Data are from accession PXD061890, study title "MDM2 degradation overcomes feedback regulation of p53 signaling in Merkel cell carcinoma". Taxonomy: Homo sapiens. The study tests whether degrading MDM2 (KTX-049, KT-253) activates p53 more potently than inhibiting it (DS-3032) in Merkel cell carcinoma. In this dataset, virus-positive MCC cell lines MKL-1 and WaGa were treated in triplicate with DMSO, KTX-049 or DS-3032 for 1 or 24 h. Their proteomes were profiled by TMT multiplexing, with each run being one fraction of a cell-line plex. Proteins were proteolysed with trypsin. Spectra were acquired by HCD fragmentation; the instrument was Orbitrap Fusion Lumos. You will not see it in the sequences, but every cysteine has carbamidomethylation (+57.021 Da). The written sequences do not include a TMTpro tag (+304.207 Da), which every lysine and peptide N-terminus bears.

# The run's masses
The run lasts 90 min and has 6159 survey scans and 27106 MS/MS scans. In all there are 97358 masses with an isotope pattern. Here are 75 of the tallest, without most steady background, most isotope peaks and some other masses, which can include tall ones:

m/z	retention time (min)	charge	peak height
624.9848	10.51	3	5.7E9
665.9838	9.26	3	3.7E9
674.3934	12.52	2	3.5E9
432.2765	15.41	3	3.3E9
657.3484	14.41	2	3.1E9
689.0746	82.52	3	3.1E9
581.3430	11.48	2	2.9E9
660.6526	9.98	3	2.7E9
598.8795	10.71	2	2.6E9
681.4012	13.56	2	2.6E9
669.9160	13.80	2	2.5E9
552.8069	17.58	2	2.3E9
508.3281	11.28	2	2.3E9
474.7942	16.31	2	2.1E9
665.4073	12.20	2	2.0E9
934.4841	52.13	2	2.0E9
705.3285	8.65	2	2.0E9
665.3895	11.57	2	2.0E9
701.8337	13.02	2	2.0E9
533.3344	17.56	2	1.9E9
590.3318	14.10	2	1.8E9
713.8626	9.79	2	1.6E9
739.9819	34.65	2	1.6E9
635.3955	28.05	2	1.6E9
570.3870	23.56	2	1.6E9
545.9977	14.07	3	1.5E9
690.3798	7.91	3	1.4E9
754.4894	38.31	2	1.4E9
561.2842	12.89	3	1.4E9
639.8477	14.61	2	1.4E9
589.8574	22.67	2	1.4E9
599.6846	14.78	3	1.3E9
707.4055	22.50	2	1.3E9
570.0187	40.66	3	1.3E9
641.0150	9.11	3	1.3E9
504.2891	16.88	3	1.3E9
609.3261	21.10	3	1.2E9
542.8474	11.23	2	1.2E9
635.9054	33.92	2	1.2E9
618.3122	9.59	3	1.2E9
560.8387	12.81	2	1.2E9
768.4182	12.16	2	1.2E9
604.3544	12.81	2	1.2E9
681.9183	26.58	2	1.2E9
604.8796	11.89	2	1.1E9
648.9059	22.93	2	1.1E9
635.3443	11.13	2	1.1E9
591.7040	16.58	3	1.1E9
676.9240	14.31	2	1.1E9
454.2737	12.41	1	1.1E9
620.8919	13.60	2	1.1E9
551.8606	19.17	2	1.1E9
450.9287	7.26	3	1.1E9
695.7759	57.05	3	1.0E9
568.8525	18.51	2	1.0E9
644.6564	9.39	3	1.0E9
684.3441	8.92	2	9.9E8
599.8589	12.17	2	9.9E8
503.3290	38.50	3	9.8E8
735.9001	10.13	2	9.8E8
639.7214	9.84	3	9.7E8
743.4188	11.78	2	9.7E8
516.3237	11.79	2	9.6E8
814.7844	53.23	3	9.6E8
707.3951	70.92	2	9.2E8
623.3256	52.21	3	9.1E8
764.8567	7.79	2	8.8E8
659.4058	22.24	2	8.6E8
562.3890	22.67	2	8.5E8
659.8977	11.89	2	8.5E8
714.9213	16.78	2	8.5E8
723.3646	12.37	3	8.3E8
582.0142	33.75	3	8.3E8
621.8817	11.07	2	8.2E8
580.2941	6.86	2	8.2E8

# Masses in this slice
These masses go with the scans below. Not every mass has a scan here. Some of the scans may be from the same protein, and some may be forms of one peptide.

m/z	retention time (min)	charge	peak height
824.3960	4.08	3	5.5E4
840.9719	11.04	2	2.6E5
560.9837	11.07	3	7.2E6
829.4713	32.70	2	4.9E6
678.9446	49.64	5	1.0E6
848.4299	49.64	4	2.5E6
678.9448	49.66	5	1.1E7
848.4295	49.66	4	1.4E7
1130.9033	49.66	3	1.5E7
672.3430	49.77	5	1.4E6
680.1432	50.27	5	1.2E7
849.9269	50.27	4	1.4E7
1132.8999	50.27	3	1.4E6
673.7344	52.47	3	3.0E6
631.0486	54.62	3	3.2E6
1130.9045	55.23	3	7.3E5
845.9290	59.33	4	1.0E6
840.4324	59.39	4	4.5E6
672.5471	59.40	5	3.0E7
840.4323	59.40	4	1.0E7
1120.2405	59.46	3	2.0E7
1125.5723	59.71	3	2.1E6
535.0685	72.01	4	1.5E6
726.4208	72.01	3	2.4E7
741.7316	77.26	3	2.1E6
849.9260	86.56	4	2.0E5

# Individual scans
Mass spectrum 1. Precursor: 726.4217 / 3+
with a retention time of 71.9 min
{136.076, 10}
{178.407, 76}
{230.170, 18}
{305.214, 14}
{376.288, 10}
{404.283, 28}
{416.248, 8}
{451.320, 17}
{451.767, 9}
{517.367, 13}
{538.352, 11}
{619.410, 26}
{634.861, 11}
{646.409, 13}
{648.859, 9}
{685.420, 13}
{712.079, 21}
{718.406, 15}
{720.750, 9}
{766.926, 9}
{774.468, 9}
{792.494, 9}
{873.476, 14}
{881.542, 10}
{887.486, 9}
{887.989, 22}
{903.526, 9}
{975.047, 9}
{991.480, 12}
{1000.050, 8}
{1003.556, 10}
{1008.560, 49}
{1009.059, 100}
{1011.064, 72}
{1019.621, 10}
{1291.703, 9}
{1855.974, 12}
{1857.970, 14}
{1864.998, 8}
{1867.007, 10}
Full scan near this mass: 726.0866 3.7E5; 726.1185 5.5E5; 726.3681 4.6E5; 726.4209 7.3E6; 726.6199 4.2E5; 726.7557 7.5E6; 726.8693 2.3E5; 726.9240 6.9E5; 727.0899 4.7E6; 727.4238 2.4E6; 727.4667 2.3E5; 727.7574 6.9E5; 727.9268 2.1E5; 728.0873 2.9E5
Assignment: unassigned

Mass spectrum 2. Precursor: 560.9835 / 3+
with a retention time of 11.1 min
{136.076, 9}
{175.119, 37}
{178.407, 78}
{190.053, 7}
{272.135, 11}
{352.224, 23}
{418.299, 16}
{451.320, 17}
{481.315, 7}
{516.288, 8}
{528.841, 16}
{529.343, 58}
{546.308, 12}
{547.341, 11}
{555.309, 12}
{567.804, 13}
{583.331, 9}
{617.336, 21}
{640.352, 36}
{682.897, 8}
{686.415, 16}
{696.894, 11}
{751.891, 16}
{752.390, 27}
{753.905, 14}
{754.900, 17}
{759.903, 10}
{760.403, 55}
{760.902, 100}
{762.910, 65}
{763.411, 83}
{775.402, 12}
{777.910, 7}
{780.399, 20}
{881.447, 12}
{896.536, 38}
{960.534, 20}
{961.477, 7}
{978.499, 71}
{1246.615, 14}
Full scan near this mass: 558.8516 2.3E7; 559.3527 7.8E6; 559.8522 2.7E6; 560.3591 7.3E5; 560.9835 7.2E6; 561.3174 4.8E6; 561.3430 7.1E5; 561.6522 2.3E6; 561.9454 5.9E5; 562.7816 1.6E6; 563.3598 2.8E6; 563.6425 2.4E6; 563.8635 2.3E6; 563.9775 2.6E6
Assignment: IERPTYTNLNR
Confidence: 0.99
Other possibilities: nothing close
Explained peaks:
  136.076 imm. Y
  175.119 y1
  272.135 y2-NH3
  352.224 b3²⁺
  418.299 b1
  516.288 y4
  547.341 b2
  555.309 p-NH3³⁺
  567.804 y9²⁺
  583.331 b7²⁺
  617.336 y5
  640.352 b8²⁺
  686.415 b3-NH3
  696.894 b9²⁺
  780.399 y6
  881.447 y7
  961.477 y8-NH3
  978.499 y8
  1246.615 y10-NH3

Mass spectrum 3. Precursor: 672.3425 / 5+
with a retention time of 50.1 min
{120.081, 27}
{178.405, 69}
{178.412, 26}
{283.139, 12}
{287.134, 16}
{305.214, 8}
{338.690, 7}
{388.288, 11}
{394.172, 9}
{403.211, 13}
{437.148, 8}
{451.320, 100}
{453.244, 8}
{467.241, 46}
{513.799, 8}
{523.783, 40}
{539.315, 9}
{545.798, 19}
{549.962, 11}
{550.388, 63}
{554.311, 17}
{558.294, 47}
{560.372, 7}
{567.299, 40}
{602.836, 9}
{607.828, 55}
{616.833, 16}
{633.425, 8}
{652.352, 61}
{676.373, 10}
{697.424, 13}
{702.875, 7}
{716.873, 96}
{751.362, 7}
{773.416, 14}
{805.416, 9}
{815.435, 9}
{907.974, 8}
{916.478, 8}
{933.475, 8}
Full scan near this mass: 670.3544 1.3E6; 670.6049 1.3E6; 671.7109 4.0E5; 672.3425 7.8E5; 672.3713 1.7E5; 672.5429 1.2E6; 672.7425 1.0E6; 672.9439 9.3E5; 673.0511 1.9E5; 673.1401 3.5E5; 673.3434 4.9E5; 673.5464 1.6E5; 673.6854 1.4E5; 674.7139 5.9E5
Assignment: AYHEQLSVAEITNACFEPAN(-nh3)QM(ox)VK
Confidence: 0.40
Other possibilities: AYHEQLSVAEITN(-nh3)ACFEPANQM(ox)VK [0.20]; AYHEQLSVAEITNACFEPANQ(-nh3)M(ox)VK [0.10]
The site of the modification is ambiguous.
Explained peaks for the first candidate:
  120.081 imm. F
  287.134 TNA internal
  305.214 whole tag
  338.690 b3²⁺
  394.172 PAN(-nh3)Q internal
  403.211 b4²⁺
  437.148 CFE internal
  451.320 y1
  453.244 y5-NH3²⁺
  467.241 b5²⁺
  513.799 y7-CH4SO²⁺
  523.783 b6²⁺
  539.315 b2
  545.798 y7²⁺
  550.388 y2
  558.294 b7-H2O²⁺
  567.299 b7²⁺
  607.828 b8-H2O²⁺
  616.833 b8²⁺
  633.425 y3-CH4SO
  652.352 b9²⁺
  676.373 b3
  697.424 y3
  716.873 b10²⁺
  773.416 b11²⁺
  805.416 b4
  907.974 b14-NH3²⁺
  916.478 b14²⁺
  933.475 b5

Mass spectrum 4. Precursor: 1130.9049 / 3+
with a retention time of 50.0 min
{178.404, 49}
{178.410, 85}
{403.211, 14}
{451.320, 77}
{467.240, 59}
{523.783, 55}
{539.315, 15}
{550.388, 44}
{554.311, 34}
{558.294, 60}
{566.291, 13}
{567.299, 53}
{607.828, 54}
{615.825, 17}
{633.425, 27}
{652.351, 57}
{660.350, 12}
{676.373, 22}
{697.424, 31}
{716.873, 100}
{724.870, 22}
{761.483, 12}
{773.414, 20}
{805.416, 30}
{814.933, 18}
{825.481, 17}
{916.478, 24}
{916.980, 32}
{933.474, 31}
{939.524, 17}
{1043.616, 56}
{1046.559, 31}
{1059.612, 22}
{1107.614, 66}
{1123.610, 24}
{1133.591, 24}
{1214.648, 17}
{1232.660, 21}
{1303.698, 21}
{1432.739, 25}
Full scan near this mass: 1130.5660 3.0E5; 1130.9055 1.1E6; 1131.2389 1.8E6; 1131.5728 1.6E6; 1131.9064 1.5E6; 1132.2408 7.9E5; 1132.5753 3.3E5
Assignment: AYHEQLSVAEITNACFEPANQM(diox)VK
Confidence: 0.85
Other possibilities: nothing close
Explained peaks:
  403.211 b4²⁺
  451.320 y1
  467.240 b5²⁺
  523.783 b6²⁺
  539.315 b2
  550.388 y2
  558.294 b7-H2O²⁺
  567.299 b7²⁺
  607.828 b8-H2O²⁺
  652.351 b9²⁺
  676.373 b3
  716.873 b10²⁺
  773.414 b11²⁺
  805.416 b4
  814.933 b12-H2O²⁺
  916.478 b14²⁺
  916.980 b14²⁺ 13C
  933.474 b5
  1046.559 b6
  1123.610 y7
  1133.591 b7
  1214.648 b8-H2O
  1232.660 b8
  1303.698 b9
  1432.739 b10

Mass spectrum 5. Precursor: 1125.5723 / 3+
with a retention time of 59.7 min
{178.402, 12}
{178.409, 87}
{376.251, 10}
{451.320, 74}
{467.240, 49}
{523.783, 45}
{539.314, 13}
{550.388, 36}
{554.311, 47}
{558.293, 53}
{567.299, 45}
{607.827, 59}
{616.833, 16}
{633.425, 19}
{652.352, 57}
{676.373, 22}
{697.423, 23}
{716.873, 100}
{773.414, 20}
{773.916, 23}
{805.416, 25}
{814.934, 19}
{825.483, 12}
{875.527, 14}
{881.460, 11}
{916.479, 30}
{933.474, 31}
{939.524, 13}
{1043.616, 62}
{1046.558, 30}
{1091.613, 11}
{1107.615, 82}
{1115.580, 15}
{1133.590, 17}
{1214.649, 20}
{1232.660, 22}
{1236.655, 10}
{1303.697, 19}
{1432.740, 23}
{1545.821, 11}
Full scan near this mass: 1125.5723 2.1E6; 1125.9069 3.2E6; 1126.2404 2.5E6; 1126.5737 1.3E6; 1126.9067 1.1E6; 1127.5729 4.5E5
Relative to scan 4, the neutral mass is about 16.00 Da lighter. Recurring here: scan 4's b9, b9²⁺, b10, b10²⁺, b11²⁺, b14²⁺, y1 and y2. Moved by the same mass: scan 4's y7 to 1107.615.
Assignment: AYHEQLSVAEITNACFEPANQM(ox)VK
Confidence: 0.99
Other possibilities: nothing close
Explained peaks:
  376.251 b1
  451.320 y1
  467.240 b5²⁺
  523.783 b6²⁺
  539.314 b2
  550.388 y2
  554.311 y7²⁺
  558.293 b7-H2O²⁺
  567.299 b7²⁺
  607.827 b8-H2O²⁺
  616.833 b8²⁺
  633.425 y3-CH4SO
  652.352 b9²⁺
  676.373 b3
  697.423 y3
  716.873 b10²⁺
  773.414 b11²⁺
  773.916 b11²⁺ 13C
  805.416 b4
  814.934 b12-H2O²⁺
  825.483 y4
  875.527 y5-CH4SO
  916.479 b14²⁺
  933.474 b5
  939.524 y5
  1043.616 y7-CH4SO
  1046.558 b6
  1107.615 y7
  1115.580 b7-H2O
  1133.590 b7
  1214.649 b8-H2O
  1232.660 b8
  1236.655 y8
  1303.697 b9
  1432.740 b10
  1545.821 b11

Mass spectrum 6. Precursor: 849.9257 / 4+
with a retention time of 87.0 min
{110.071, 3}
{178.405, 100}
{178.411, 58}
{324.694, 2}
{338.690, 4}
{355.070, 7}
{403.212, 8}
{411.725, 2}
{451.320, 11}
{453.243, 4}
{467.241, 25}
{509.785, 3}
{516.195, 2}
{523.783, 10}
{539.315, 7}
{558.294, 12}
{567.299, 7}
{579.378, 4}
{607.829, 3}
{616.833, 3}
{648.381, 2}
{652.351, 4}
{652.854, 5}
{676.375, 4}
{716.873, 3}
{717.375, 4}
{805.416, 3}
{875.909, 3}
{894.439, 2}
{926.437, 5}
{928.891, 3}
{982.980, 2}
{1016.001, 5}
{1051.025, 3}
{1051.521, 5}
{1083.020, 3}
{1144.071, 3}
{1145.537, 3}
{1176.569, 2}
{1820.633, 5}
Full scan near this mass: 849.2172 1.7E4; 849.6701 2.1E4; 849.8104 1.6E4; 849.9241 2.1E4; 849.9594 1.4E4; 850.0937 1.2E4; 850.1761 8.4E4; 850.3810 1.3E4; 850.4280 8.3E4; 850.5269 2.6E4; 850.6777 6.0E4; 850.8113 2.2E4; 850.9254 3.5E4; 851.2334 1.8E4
Relative to scan 5, the neutral mass is about 21.98 Da heavier. Recurring here: scan 5's b4, b5²⁺, b6²⁺, b7²⁺, b8²⁺, b9²⁺, b10²⁺ and y1.
Assignment: AYHEQLSVAEITNACFEPANQM(ox)VK with a sodium ion in place of a proton (+21.982 Da); the site is not settled
Confidence: 0.90
Other possibilities: nothing close
Explained peaks:
  110.071 imm. H
  338.690 b3²⁺
  403.212 b4²⁺
  451.320 y1
  467.241 b5²⁺
  523.783 b6²⁺
  539.315 b2
  558.294 b7-H2O²⁺
  567.299 b7²⁺
  607.829 b8-H2O²⁺
  616.833 b8²⁺
  648.381 a3
  652.351 b9²⁺
  652.854 b9²⁺ 13C
  676.375 b3
  716.873 b10²⁺
  717.375 b10²⁺ 13C
  805.416 b4
  875.909 y12²⁺
  894.439 y13-CH4SO²⁺
  926.437 y13²⁺
  982.980 y14²⁺
  1051.025 y16-CH4SO²⁺
  1051.521 y16-CH4SO²⁺ 13C
  1083.020 y16²⁺
  1145.537 b17²⁺

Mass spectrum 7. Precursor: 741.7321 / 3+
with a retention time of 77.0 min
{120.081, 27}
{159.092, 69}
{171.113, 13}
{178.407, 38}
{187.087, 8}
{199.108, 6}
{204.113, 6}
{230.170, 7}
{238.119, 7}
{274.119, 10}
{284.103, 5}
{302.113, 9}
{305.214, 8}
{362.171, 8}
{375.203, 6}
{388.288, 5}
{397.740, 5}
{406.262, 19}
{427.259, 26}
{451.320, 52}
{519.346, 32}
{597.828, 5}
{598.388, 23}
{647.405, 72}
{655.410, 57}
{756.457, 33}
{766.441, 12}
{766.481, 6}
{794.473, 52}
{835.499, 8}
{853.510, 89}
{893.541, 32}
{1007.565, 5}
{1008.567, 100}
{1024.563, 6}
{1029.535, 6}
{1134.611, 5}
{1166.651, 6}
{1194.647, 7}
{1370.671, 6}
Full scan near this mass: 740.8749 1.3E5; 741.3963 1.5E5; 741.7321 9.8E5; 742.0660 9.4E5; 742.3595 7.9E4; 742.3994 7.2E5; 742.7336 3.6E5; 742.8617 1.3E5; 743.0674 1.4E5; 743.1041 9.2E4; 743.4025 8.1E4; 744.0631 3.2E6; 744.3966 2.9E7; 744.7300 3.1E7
Assignment: TIQFVDW(ox)CPTGFK
Confidence: 0.75
Other possibilities: nothing close
Explained peaks:
  120.081 imm. F
  159.092 imm. W
  171.113 PT-CO internal
  199.108 PT internal
  305.214 whole tag
  362.171 FVD internal
  375.203 QFV internal
  406.262 b1
  427.259 y5²⁺
  451.320 y1
  519.346 b2
  598.388 y2
  647.405 b3
  655.410 y3
  756.457 y4
  766.481 a4
  794.473 b4
  835.499 y5-H2O
  853.510 y5
  893.541 b5
  1008.567 b6
  1370.671 b8

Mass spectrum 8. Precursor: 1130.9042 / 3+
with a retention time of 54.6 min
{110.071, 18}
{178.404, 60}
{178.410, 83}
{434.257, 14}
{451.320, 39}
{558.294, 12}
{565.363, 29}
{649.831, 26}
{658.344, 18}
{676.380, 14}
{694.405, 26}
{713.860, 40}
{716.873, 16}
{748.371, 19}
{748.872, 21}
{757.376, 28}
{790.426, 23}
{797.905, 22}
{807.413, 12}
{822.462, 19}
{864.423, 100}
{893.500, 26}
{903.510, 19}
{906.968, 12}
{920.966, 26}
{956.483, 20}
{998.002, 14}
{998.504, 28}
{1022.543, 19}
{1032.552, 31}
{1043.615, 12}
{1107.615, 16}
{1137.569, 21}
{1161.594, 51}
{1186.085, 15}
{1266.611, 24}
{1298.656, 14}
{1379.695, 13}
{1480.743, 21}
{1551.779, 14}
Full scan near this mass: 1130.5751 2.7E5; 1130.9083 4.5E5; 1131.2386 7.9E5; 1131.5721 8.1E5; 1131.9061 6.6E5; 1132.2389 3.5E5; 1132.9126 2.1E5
Assignment: unknown

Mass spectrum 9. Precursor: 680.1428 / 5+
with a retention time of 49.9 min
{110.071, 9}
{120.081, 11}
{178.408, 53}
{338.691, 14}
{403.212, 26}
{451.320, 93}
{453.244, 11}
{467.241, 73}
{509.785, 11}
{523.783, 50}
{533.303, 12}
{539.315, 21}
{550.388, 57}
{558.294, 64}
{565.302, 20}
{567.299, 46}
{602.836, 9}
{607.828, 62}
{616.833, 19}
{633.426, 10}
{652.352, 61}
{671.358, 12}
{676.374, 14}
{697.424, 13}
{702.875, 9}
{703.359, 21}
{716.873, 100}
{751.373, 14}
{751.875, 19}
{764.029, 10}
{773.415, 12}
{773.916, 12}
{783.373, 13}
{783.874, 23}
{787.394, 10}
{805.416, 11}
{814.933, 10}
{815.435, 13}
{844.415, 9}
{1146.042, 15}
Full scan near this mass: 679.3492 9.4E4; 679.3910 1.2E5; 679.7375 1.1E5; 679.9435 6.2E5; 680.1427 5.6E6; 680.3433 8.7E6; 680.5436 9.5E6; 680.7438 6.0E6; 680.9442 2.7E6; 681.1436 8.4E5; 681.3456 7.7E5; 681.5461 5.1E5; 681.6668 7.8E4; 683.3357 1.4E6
Same neutral mass as scan 6, at another charge, but 37 min earlier. Recurring here: that scan's b4²⁺, b5²⁺, b6²⁺, b7²⁺, b8²⁺, b9²⁺, b10²⁺ and y1.
Assignment: AYHEQLSVAEITNACFEPANQM(ox)VK and a sodium ion in place of a proton (+21.982 Da), position not fixed by the fragments
Confidence: 0.90
Other possibilities: nothing close
Explained peaks:
  110.071 imm. H
  120.081 imm. F
  338.691 b3²⁺
  403.212 b4²⁺
  451.320 y1
  467.241 b5²⁺
  523.783 b6²⁺
  539.315 b2
  550.388 y2
  558.294 b7-H2O²⁺
  567.299 b7²⁺
  607.828 b8-H2O²⁺
  616.833 b8²⁺
  633.426 y3-CH4SO
  652.352 b9²⁺
  671.358 y9-CH4SO²⁺
  676.374 b3
  697.424 y3
  703.359 y9²⁺
  716.873 b10²⁺
  751.373 y10-CH4SO²⁺
  751.875 y10-CH4SO²⁺ 13C
  773.415 b11²⁺
  773.916 b11²⁺ 13C
  783.373 y10²⁺
  783.874 y10²⁺ 13C
  805.416 b4
  814.933 b12-H2O²⁺
  815.435 b12-H2O²⁺ 13C

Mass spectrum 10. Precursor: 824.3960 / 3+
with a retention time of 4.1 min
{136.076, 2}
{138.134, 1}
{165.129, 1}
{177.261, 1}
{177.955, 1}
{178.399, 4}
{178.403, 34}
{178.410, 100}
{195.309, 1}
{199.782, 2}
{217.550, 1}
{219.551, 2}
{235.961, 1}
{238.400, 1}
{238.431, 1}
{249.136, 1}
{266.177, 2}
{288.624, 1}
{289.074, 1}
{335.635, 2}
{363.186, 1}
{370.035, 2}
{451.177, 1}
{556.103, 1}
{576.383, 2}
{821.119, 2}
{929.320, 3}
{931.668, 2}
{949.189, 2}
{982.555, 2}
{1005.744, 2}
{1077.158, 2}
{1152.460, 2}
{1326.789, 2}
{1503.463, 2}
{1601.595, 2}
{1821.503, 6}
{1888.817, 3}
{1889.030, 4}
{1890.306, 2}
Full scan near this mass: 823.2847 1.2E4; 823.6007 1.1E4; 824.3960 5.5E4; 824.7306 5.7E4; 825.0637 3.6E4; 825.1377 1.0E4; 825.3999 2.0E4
Assignment: none found

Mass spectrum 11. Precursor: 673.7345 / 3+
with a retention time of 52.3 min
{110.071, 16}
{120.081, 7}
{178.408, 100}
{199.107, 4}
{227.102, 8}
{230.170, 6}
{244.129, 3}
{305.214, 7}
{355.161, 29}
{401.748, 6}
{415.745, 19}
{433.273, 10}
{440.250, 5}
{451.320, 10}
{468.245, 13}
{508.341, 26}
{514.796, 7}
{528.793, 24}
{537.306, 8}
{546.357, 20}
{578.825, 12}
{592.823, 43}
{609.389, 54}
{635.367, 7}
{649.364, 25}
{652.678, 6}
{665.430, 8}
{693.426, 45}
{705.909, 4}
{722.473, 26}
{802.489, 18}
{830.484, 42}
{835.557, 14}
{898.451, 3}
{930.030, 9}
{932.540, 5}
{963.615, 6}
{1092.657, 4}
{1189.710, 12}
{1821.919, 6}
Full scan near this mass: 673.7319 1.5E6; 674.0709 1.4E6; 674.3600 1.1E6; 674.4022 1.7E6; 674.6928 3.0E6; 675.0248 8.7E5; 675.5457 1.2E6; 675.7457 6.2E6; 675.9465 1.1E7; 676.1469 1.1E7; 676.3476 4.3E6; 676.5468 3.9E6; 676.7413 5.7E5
Assignment: QLFHPEQLITGK
Confidence: 0.70
Other possibilities: QIFHPEQLITGK [0.30]
These differ only by I and L, which have the same mass.
Explained peaks for the first candidate:
  110.071 imm. H
  120.081 imm. F
  199.107 PE-CO internal
  227.102 PE internal
  305.214 whole tag
  355.161 PEQ internal
  415.745 b4²⁺
  433.273 b1
  451.320 y1
  468.245 PEQL internal
  508.341 y2
  528.793 b6²⁺
  546.357 b2
  592.823 b7²⁺
  609.389 y3
  649.364 b8²⁺
  665.430 a3
  693.426 b3
  705.909 b9²⁺
  722.473 y4
  802.489 a4
  830.484 b4
  835.557 y5
  963.615 y6
  1092.657 y7
  1189.710 y8

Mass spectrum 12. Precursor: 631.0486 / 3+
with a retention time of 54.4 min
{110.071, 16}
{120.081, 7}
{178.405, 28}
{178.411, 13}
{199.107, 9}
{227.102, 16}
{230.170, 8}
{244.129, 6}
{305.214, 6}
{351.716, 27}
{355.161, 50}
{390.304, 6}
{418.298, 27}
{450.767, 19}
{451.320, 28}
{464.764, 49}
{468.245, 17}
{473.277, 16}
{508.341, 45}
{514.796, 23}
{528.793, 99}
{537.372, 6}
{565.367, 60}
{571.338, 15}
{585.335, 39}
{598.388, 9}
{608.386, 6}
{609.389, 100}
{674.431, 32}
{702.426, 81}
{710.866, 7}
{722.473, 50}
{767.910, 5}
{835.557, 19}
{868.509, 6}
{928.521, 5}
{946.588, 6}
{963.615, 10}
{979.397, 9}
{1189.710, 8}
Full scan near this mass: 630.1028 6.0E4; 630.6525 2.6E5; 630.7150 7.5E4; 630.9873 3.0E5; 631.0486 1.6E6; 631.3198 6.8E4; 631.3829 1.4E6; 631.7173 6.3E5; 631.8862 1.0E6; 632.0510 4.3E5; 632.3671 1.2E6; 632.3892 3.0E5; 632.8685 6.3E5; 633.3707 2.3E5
Assignment: LFHPEQLITGK
Confidence: 0.50
Other possibilities: IFHPEQLITGK [0.50]
These differ only by I and L, which have the same mass.
Explained peaks for the first candidate:
  110.071 imm. H
  120.081 imm. F
  199.107 PE-CO internal
  227.102 PE internal
  305.214 whole tag
  351.716 b3²⁺
  355.161 PEQ internal
  390.304 a1
  418.298 b1
  451.320 y1
  464.764 b5²⁺
  468.245 PEQL internal
  508.341 y2
  528.793 b6²⁺
  537.372 a2
  565.367 b2
  585.335 b7²⁺
  609.389 y3
  674.431 a3
  702.426 b3
  722.473 y4
  835.557 y5
  928.521 b5
  946.588 y6-NH3
  963.615 y6
  1189.710 y8

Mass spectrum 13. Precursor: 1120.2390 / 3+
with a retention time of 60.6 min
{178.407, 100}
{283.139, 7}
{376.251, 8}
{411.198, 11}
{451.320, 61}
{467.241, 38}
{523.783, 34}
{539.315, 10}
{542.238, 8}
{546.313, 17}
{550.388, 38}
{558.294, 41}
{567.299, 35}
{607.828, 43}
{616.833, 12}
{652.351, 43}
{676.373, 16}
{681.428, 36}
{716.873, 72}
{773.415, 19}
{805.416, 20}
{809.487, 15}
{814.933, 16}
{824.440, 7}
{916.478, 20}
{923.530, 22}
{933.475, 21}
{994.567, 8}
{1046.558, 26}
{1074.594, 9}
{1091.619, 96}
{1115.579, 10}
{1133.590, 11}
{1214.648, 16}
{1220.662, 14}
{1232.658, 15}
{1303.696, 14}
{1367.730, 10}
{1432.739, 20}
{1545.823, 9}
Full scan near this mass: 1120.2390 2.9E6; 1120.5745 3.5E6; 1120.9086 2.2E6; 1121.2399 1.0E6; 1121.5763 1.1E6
Against scan 5, this peptide measures about 16.00 Da lighter. Shared peaks include scan 5's b9²⁺, b10, b10²⁺, b11, b11²⁺, b14²⁺, y1 and y2. Shifted by that mass, divided by the ion's charge: scan 5's y3 to 681.428, y4 to 809.487, y5 to 923.530, y7 to 1091.619, y7²⁺ to 546.313.
Assignment: AYHEQLSVAEITNACFEPANQMVK
Confidence: 0.99
Other possibilities: nothing close
Explained peaks:
  283.139 PAN internal
  376.251 b1
  411.198 PANQ internal
  451.320 y1
  467.241 b5²⁺
  523.783 b6²⁺
  539.315 b2
  542.238 PANQM internal
  546.313 y7²⁺
  550.388 y2
  558.294 b7-H2O²⁺
  567.299 b7²⁺
  607.828 b8-H2O²⁺
  616.833 b8²⁺
  652.351 b9²⁺
  676.373 b3
  681.428 y3
  716.873 b10²⁺
  773.415 b11²⁺
  805.416 b4
  809.487 y4
  814.933 b12-H2O²⁺
  916.478 b14²⁺
  923.530 y5
  933.475 b5
  994.567 y6
  1046.558 b6
  1074.594 y7-NH3
  1091.619 y7
  1115.579 b7-H2O
  1133.590 b7
  1214.648 b8-H2O
  1220.662 y8
  1232.658 b8
  1303.696 b9
  1367.730 y9
  1432.739 b10
  1545.823 b11

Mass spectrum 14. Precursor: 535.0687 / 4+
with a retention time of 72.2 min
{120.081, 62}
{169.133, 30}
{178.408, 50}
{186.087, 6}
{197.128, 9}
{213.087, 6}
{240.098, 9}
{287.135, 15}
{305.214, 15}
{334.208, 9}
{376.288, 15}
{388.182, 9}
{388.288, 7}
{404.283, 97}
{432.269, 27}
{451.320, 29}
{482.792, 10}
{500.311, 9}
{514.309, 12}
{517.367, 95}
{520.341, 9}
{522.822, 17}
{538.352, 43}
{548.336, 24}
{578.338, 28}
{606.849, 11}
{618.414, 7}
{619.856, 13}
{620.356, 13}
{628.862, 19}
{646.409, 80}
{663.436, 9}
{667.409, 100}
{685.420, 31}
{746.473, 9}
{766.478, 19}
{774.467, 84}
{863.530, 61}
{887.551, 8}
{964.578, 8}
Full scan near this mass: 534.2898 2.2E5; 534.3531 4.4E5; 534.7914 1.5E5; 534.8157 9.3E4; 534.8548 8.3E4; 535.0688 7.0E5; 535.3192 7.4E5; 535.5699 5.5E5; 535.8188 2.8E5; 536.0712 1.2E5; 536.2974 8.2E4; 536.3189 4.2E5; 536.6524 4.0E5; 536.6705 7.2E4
Assignment: VLEQLTGQTPVFS(-h2o)K
Confidence: 0.25
Other possibilities: nothing close
Explained peaks:
  120.081 imm. F
  169.133 PV-CO internal
  186.087 GQ internal
  197.128 PV internal
  287.135 TGQ internal
  305.214 whole tag
  334.208 y3²⁺
  376.288 a1
  388.182 TGQT internal
  404.283 b1
  432.269 y5²⁺
  451.320 y1
  482.792 y6²⁺
  517.367 b2
  520.341 y2
  618.414 a3
  646.409 b3
  667.409 y3
  746.473 a4
  766.478 y4
  774.467 b4
  863.530 y5
  887.551 b5
  964.578 y6

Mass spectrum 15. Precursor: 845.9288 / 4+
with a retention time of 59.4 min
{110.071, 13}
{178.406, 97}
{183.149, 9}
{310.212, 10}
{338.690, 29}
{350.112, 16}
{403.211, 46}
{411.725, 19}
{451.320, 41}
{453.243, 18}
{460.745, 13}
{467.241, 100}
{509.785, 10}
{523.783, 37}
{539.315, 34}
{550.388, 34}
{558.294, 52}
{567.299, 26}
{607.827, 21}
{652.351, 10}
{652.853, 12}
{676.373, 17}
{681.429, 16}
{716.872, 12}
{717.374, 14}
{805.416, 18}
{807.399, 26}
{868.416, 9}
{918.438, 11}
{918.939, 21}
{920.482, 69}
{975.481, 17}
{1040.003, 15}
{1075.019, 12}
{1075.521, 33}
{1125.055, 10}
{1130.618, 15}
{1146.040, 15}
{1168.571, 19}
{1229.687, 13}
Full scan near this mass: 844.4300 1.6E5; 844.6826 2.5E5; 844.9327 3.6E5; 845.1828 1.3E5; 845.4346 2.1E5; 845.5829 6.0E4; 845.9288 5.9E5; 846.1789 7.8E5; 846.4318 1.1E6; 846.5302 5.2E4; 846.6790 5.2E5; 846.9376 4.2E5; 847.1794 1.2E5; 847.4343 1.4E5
Against scan 6, the neutral mass is about 15.99 Da lighter. Recurring here: that scan's b4, b4²⁺, b5²⁺, b6²⁺, b7²⁺, b9²⁺, b10²⁺ and y1. Moved by the same mass, divided by the ion's charge: that scan's y13²⁺ to 918.438, y16²⁺ to 1075.019.
Assignment: AYHEQLSVAEITNACFEPANQMVK with a sodium ion in place of a proton (+21.982 Da); the site is not settled
Confidence: 0.90
Other possibilities: nothing close
Explained peaks:
  110.071 imm. H
  338.690 b3²⁺
  403.211 b4²⁺
  451.320 y1
  467.241 b5²⁺
  523.783 b6²⁺
  539.315 b2
  550.388 y2
  558.294 b7-H2O²⁺
  567.299 b7²⁺
  607.827 b8-H2O²⁺
  652.351 b9²⁺
  652.853 b9²⁺ 13C
  676.373 b3
  681.429 y3
  716.872 b10²⁺
  717.374 b10²⁺ 13C
  805.416 b4
  918.438 y13²⁺
  918.939 y13²⁺ 13C
  1075.019 y16²⁺

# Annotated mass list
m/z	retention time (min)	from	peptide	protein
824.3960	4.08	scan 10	not assigned	-
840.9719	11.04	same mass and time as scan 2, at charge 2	IERPTYTNLNR	TUBA1A (or a close relative)
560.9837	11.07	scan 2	IERPTYTNLNR	TUBA1A (or a close relative)
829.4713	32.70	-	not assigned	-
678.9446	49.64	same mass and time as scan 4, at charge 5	AYHEQLSVAEITNACFEPANQM(diox)VK	TUBA1A (or a close relative)
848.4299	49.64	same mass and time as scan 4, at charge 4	AYHEQLSVAEITNACFEPANQM(diox)VK	TUBA1A (or a close relative)
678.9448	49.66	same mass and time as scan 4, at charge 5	AYHEQLSVAEITNACFEPANQM(diox)VK	TUBA1A (or a close relative)
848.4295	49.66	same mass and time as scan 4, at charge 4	AYHEQLSVAEITNACFEPANQM(diox)VK	TUBA1A (or a close relative)
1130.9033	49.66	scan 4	AYHEQLSVAEITNACFEPANQM(diox)VK	TUBA1A (or a close relative)
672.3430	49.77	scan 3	AYHEQLSVAEITNACFEPAN(-nh3)QM(ox)VK (only a guess)	TUBA1A (or a close relative), if the peptide is right
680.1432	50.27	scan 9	AYHEQLSVAEITNACFEPANQM(ox)VK, carrying a sodium ion in place of a proton (+21.982 Da) at an undetermined site	TUBA1A (or a close relative)
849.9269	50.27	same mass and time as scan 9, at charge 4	AYHEQLSVAEITNACFEPANQM(ox)VK with a sodium ion in place of a proton (+21.982 Da); the site is not settled	TUBA1A (or a close relative)
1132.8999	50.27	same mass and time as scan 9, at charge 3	AYHEQLSVAEITNACFEPANQM(ox)VK with a sodium ion in place of a proton (+21.982 Da); the site is not settled	TUBA1A (or a close relative)
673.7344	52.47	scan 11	QLFHPEQLITGK (I or L uncertain)	TUBA1A (or a close relative)
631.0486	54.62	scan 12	LFHPEQLITGK (I or L uncertain)	TUBA1A (or a close relative)
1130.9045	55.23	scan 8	not assigned	-
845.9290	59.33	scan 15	AYHEQLSVAEITNACFEPANQMVK and a sodium ion in place of a proton (+21.982 Da), position not fixed by the fragments	TUBA1A (or a close relative)
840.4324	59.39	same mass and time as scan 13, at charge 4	AYHEQLSVAEITNACFEPANQMVK	TUBA1A (or a close relative)
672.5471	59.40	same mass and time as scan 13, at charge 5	AYHEQLSVAEITNACFEPANQMVK	TUBA1A (or a close relative)
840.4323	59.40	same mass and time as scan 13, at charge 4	AYHEQLSVAEITNACFEPANQMVK	TUBA1A (or a close relative)
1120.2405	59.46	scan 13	AYHEQLSVAEITNACFEPANQMVK	TUBA1A (or a close relative)
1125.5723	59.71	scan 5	AYHEQLSVAEITNACFEPANQM(ox)VK	TUBA1A (or a close relative)
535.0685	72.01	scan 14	VLEQLTGQTPVFS(-h2o)K (only a guess)	RPL11, if the peptide is right
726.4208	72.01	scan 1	not assigned	-
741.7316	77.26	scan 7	TIQFVDW(ox)CPTGFK (uncertain)	TUBA1A (or a close relative), if the peptide is right
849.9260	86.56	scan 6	AYHEQLSVAEITNACFEPANQM(ox)VK and a sodium ion in place of a proton (+21.982 Da), position not fixed by the fragments	TUBA1A (or a close relative)

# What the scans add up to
- Scans 2, 4, 5, 6, 9, 11, 12, 13 and 15: 4 peptides of Tubulin alpha-1A chain (TUBA1A, Q71U36). These scans cover residues 85-96, 219-229 and 281-304 of its 451 residues. Each could also come from a close relative. Scans 3 and 7 may belong here too.